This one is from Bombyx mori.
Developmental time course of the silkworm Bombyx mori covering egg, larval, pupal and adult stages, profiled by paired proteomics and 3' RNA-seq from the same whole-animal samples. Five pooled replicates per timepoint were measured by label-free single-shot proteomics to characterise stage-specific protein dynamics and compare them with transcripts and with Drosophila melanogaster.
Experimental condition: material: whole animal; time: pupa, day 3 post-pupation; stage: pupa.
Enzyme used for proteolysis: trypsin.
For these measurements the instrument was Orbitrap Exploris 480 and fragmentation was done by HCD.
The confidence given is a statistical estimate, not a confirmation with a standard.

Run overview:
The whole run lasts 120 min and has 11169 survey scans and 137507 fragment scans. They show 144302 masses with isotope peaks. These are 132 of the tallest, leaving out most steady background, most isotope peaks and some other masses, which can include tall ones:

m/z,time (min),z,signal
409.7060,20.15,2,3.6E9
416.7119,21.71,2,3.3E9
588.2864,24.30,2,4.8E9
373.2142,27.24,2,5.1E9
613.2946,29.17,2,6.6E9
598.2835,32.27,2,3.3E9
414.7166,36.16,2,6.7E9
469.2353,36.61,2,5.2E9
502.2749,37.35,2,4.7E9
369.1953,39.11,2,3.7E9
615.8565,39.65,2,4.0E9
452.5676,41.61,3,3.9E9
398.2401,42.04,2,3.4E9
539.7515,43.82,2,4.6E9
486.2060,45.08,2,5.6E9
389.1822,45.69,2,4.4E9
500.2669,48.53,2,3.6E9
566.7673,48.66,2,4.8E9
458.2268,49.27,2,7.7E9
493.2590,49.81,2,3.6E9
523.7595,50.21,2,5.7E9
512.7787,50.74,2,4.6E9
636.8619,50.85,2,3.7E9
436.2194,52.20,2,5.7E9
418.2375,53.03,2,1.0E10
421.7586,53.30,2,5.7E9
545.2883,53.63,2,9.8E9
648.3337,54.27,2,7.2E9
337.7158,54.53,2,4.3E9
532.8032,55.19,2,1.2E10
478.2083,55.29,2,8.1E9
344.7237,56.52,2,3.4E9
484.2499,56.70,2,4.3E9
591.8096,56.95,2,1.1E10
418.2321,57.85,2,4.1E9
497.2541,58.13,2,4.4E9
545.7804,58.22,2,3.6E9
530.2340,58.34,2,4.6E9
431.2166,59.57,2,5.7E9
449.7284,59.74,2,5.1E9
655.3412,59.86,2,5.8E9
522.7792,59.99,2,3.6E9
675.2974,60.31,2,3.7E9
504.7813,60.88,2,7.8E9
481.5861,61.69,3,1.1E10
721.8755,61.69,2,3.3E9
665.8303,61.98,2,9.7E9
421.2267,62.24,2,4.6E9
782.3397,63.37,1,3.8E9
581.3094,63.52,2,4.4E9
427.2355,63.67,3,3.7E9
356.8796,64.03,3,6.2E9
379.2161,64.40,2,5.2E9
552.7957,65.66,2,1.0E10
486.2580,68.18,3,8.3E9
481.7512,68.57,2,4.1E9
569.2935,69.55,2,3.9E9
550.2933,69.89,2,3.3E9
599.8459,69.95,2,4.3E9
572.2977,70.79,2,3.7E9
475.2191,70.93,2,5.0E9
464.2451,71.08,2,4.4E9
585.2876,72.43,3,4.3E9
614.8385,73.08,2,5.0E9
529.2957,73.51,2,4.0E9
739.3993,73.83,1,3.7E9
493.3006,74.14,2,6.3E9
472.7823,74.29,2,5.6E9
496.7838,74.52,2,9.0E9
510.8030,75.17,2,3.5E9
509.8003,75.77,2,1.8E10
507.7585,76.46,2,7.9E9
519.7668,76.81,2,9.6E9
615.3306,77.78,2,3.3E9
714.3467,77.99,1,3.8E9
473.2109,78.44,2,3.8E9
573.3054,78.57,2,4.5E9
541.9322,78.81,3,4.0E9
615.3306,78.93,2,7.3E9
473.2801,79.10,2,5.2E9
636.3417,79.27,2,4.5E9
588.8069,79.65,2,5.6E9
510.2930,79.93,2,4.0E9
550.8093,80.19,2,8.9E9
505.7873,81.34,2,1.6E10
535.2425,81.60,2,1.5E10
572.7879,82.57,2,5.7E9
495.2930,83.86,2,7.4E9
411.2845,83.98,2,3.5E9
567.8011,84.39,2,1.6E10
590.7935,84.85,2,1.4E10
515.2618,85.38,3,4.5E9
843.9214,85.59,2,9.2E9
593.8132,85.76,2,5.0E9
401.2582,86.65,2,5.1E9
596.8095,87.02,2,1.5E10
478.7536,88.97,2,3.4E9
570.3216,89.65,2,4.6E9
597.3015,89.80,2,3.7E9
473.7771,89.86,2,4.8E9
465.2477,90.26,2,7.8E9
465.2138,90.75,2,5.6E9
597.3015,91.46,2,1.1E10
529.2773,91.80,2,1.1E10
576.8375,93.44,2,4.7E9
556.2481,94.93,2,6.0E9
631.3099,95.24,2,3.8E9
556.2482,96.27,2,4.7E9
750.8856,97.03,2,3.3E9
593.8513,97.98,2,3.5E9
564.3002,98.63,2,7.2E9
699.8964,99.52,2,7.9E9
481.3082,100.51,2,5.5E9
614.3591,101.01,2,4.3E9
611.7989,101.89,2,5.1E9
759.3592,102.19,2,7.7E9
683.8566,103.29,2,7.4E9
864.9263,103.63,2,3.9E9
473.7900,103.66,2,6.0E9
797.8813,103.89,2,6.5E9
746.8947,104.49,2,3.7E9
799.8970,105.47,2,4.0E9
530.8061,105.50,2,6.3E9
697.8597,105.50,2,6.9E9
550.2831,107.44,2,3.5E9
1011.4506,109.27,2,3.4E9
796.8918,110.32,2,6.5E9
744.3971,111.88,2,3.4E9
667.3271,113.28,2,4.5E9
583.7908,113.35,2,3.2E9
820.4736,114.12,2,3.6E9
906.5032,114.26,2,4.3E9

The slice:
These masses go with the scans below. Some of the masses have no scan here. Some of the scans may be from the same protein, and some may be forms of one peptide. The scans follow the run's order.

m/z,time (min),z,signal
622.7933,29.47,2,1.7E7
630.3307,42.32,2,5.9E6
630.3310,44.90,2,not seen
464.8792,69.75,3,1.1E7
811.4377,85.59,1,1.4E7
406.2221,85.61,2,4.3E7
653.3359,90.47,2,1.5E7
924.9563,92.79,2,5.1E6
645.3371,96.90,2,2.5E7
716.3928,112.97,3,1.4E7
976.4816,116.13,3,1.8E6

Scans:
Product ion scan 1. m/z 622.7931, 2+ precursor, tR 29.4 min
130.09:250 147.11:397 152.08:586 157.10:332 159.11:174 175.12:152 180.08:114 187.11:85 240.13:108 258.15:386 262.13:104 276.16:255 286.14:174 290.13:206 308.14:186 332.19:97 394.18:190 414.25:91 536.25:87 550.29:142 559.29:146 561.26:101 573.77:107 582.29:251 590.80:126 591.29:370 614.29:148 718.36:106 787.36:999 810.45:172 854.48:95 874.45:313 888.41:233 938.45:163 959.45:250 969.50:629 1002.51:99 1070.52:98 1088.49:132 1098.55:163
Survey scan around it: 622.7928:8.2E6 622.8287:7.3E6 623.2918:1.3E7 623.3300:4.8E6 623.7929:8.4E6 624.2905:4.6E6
Top candidate: GVEATPEEQER (99%)
Protein: Solute carrier organic anion transporter family member (A0A8R2QR66)
Assigned peaks: 787.36: y6, 258.15: a3, 157.10: b2, 959.45: y8, 888.41: y7, 394.18: y6^2, 286.14: b3, 175.12: y1, 1088.49: y9, 561.26: y4
Apparently also in the isolation window: SVARPITEDEK (2+), giving 147.11: y1, 187.11: b2, 276.16: y2, 414.25: b4, 854.48: b8, 969.50: b9, 1098.55: b10

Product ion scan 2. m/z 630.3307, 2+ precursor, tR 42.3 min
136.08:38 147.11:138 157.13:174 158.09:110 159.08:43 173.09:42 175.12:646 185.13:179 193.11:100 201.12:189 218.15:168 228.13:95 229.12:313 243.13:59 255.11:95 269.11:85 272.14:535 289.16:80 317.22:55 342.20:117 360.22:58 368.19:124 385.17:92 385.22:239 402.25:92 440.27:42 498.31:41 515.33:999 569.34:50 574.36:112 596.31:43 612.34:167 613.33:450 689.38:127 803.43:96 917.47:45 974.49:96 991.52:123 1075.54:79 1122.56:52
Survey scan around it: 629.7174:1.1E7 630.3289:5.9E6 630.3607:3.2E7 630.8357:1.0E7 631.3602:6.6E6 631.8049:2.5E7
Top candidate: LATGNNN[Deamidated]GSLVAK (98%)
Protein: Solute carrier organic anion transporter family member (A0A8R2QR66)
Assigned peaks: 201.12: y2-NH3, 185.13: b2, 157.13: a2, 218.15: y2, 147.11: y1, 689.38: y7, 574.36: y6, 803.43: y8, 974.49: y10, 1075.54: y11, 317.22: y3, 917.47: y9

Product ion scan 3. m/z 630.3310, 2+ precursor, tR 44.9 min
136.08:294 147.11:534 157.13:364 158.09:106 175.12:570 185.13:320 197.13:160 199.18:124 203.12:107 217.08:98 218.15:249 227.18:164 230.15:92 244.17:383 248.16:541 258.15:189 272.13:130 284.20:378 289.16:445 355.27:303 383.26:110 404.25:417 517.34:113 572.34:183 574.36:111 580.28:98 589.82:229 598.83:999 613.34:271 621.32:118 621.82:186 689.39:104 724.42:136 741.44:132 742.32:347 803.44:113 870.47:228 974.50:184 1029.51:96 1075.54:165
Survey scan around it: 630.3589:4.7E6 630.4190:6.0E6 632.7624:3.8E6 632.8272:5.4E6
Same precursor as scan 2, but 3 min later. The peaks in common include scan 2's b2, y1, y2, y6, y7, y8, y10 and y11.
Top candidate: LATGNNN[Deamidated]GSLVAK (95%)
Protein: Solute carrier organic anion transporter family member (A0A8R2QR66)
Assigned peaks: 147.11: y1, 284.20: internal-LVA, 157.13: a2, 185.13: b2, 218.15: y2, 258.15: internal-GSL, 621.82: parent-NH3^2, 974.50: y10, 1075.54: y11, 621.32: parent-H2O^2, 517.34: y5, 803.44: y8, 574.36: y6, 689.39: y7

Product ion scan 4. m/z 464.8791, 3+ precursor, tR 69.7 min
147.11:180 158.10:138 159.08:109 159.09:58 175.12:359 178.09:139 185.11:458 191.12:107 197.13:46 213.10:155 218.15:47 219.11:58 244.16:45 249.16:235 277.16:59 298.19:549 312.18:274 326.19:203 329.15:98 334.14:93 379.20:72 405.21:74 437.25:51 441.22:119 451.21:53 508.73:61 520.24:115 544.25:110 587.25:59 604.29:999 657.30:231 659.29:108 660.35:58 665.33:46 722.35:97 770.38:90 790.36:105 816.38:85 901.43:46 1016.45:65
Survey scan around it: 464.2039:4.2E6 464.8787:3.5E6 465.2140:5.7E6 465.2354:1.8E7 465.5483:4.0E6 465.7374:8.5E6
Top candidate: SAFADMLHDTER (99%)
Protein: Protein arginine N-methyltransferase domain-containing protein (A0A8R2APN2)
Assigned peaks: 175.12: y1, 657.30: y5, 520.24: y4, 544.25: y9^2, 159.08: b2, 329.15: y5^2, 334.14: internal-FAD, 770.38: y6, 405.21: y3, 1016.45: y8, 508.73: y8^2, 451.21: y7^2, 901.43: y7

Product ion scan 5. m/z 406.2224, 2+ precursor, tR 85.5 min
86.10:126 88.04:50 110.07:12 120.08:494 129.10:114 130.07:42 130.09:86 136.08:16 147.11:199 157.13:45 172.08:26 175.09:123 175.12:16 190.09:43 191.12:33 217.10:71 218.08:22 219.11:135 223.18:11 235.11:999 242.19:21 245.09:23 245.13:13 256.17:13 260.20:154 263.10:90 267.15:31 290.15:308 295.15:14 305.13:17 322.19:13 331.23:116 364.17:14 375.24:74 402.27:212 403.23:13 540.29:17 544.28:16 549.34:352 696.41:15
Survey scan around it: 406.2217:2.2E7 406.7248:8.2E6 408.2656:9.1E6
Top candidate: DFFAAIK (99%)
Protein: Solute carrier organic anion transporter family member (A0A8R2QR66)
Assigned peaks: 235.11: a2, 120.08: Imm-F, 549.34: y5, 290.15: internal-FAA, 402.27: y4, 147.11: y1, 260.20: y2, 219.11: internal-FA, 86.10: Imm-L/I, 331.23: y3, 129.10: y1-H2O, 263.10: b2, 130.09: y1-NH3, 88.04: a1, 191.12: internal-FA-CO, 267.15: internal-FF-CO, 245.09: b2-H2O, 242.19: y2-H2O, 696.41: y6, 295.15: internal-FF, 256.17: internal-AAI

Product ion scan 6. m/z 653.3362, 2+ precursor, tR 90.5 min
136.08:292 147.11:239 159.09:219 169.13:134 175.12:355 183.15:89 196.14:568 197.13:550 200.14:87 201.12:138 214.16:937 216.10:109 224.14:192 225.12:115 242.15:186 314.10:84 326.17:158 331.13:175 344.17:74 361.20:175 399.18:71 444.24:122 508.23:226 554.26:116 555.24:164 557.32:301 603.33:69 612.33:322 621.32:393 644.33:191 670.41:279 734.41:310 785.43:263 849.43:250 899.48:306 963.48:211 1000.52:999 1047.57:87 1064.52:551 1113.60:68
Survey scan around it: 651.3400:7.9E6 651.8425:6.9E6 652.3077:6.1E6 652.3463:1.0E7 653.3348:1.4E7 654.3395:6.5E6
Top candidate: QITNDILM[Oxidation]WR (99%)
Protein: Solute carrier organic anion transporter family member (A0A8R2QR66)
Assigned peaks: 1000.52: y8-CH4SO, 214.16: a2, 1064.52: y8, 621.32: y4, 175.12: y1, 734.41: y5, 899.48: y7-CH4SO, 557.32: y4-CH4SO, 670.41: y5-CH4SO, 785.43: y6-CH4SO, 849.43: y6, 508.23: y3, 159.09: Imm-W, 963.48: y7, 224.14: b2-H2O, 644.33: parent-H2O^2, 242.15: b2, 361.20: y2, 331.13: internal-TND, 555.24: b5-NH3, 326.17: b3-NH3, 444.24: y3-CH4SO, 554.26: b5-H2O, 225.12: b2-NH3, 216.10: internal-TN, 344.17: y2-NH3

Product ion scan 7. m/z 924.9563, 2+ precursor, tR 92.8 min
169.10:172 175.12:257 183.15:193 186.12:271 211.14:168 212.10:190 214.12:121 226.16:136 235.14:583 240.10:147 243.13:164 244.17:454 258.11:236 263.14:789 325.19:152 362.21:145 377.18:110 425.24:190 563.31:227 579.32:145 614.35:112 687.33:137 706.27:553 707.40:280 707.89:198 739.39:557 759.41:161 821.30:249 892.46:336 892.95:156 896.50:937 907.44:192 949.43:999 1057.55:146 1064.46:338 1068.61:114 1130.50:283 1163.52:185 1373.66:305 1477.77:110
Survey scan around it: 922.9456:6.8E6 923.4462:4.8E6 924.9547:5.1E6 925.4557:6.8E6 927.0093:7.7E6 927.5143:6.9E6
Top candidate: VYVNPLVDPGFDSSDPK (90%)
Protein: Solute carrier organic anion transporter family member (A0A8R2QR66)
Assigned peaks: 949.43: y9, 263.14: b2, 235.14: a2, 244.17: y2, 1064.46: y10, 1373.66: y13, 425.24: internal-PLVD, 1163.52: y11, 325.19: internal-NPL, 362.21: b3, 579.32: internal-PLVDPG, 687.33: y13^2, 226.16: y2-H2O, 377.18: internal-YVN

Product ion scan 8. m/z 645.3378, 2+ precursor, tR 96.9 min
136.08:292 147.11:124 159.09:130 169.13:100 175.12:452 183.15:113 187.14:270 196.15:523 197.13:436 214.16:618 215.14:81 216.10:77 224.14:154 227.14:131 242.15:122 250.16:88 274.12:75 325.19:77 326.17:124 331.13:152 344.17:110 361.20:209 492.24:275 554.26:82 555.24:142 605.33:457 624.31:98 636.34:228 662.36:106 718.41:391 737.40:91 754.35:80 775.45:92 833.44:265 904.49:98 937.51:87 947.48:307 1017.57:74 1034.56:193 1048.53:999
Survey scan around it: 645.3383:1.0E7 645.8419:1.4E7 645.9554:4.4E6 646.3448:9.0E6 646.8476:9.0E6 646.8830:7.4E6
Against scan 6, the neutral mass is about 16.00 Da lighter. Recurring here: that scan's b2, y1 and y2. Moved by the same mass: that scan's y3 to 492.24, y4 to 605.33, y5 to 718.41, y6 to 833.44, y7 to 947.48.
Top candidate: QITNDILMWR (99%)
Protein: Solute carrier organic anion transporter family member (A0A8R2QR66)
Assigned peaks: 1048.53: y8, 214.16: a2, 605.33: y4, 175.12: y1, 718.41: y5, 947.48: y7, 492.24: y3, 833.44: y6, 636.34: parent-H2O^2, 361.20: y2, 224.14: b2-H2O, 331.13: internal-TND, 555.24: b5-NH3, 159.09: Imm-W, 326.17: b3-NH3, 242.15: b2, 344.17: y2-NH3, 554.26: b5-H2O, 325.19: b3-H2O, 216.10: internal-TN
Apparently also in the isolation window: AMALELGPYGIR (2+), giving 274.12: b3, 662.36: y6, 775.45: y7, 904.49: y8, 1017.57: y9

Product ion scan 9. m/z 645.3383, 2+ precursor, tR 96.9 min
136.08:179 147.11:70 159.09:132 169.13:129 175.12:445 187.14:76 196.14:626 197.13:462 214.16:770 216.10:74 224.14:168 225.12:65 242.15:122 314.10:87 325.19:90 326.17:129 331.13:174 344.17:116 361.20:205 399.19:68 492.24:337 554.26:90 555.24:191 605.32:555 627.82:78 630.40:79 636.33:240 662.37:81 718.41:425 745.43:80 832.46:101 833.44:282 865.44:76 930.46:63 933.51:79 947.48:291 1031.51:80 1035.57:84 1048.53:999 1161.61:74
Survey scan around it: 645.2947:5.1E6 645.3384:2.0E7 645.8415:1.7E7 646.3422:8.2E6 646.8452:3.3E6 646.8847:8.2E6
The same precursor as scan 8 and at about the same time. Shared peaks include that scan's y1, y2, y3, y4, y5, y6, y7 and y8.
Top candidate: QITNDILMWR (99%)
Protein: Solute carrier organic anion transporter family member (A0A8R2QR66)
Assigned peaks: 1048.53: y8, 214.16: a2, 605.32: y4, 175.12: y1, 718.41: y5, 492.24: y3, 947.48: y7, 833.44: y6, 636.33: parent-H2O^2, 361.20: y2, 555.24: b5-NH3, 331.13: internal-TND, 224.14: b2-H2O, 159.09: Imm-W, 326.17: b3-NH3, 242.15: b2, 344.17: y2-NH3, 554.26: b5-H2O, 325.19: b3-H2O, 216.10: internal-TN, 1161.61: y9, 225.12: b2-NH3, 930.46: y7-NH3

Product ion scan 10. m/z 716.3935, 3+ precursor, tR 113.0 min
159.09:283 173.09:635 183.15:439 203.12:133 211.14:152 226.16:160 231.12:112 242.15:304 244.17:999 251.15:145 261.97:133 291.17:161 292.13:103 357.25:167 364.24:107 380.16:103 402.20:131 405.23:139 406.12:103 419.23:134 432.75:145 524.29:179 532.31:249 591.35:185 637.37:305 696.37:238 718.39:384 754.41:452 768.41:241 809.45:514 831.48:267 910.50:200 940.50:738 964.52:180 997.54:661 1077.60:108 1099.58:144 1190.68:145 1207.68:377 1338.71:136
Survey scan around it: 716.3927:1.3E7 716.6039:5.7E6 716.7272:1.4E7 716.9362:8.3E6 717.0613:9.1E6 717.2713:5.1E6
Top candidate: TASSVLHLMPISGVYSFLPK (99%)
Protein: Solute carrier organic anion transporter family member (A0A8R2QR66)
Assigned peaks: 244.17: y2, 940.50: b9, 997.54: y9, 173.09: b2, 809.45: b8, 754.41: y6, 183.15: internal-PI-CO, 1207.68: y11, 696.37: b7, 910.50: y8, 591.35: y5, 357.25: y3, 226.16: y2-H2O, 211.14: internal-PI, 251.15: internal-LH, 405.23: b8^2, 1338.71: y12, 364.24: internal-LHL

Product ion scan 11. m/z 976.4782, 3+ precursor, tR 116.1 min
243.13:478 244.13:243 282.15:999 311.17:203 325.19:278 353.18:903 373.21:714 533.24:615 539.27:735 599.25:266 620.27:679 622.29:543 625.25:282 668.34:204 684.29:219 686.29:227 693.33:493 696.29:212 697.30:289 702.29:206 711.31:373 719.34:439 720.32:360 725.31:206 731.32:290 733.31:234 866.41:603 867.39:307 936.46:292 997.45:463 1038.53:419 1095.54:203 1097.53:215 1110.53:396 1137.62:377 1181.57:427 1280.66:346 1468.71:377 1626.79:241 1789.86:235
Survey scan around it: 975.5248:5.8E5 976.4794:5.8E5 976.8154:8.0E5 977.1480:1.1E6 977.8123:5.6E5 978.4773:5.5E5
Top candidate: [Gln->pyro-Glu]-QVAAWTAATAAIYSAGMVALMFVSC[Carbamidomethyl]PEK (99%)
Protein: Solute carrier organic anion transporter family member (A0A8R2QR66)
Assigned peaks: 282.15: b3, 353.18: b4, 539.27: b5, 373.21: y3, 620.27: y5, 533.24: y4, 866.41: y7, 622.29: b6-H2O, 693.33: b7-H2O, 997.45: y8, 719.34: y6, 1181.57: y10, 1110.53: y9, 1468.71: y13, 1280.66: y11, 936.46: b10-H2O, 325.19: a4, 244.13: internal-TAA, 1626.79: y15, 1789.86: y16

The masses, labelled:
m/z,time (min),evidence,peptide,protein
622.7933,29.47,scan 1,GVEATPEEQER,Solute carrier organic anion transporter family member (A0A8R2QR66)
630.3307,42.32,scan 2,LATGNNN[Deamidated]GSLVAK,Solute carrier organic anion transporter family member (A0A8R2QR66)
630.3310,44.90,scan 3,LATGNNN[Deamidated]GSLVAK,Solute carrier organic anion transporter family member (A0A8R2QR66)
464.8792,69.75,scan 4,SAFADMLHDTER,Protein arginine N-methyltransferase domain-containing protein (A0A8R2APN2)
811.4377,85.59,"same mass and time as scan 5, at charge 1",DFFAAIK,Solute carrier organic anion transporter family member (A0A8R2QR66)
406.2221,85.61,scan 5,DFFAAIK,Solute carrier organic anion transporter family member (A0A8R2QR66)
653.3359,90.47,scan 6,QITNDILM[Oxidation]WR,Solute carrier organic anion transporter family member (A0A8R2QR66)
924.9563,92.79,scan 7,VYVNPLVDPGFDSSDPK,Solute carrier organic anion transporter family member (A0A8R2QR66)
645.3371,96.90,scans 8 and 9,QITNDILMWR,Solute carrier organic anion transporter family member (A0A8R2QR66)
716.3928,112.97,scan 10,TASSVLHLMPISGVYSFLPK,Solute carrier organic anion transporter family member (A0A8R2QR66)
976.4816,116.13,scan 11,[Gln->pyro-Glu]-QVAAWTAATAAIYSAGMVALMFVSC[Carbamidomethyl]PEK,Solute carrier organic anion transporter family member (A0A8R2QR66)

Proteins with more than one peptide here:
- Scans 1, 2, 3, 5, 6, 7, 8, 9, 10 and 11: 7 peptides of Solute carrier organic anion transporter family member (A0A8R2QR66). These scans cover residues 34-57, 275-291, 343-349, 351-380 and 425-452 of its 710 residues.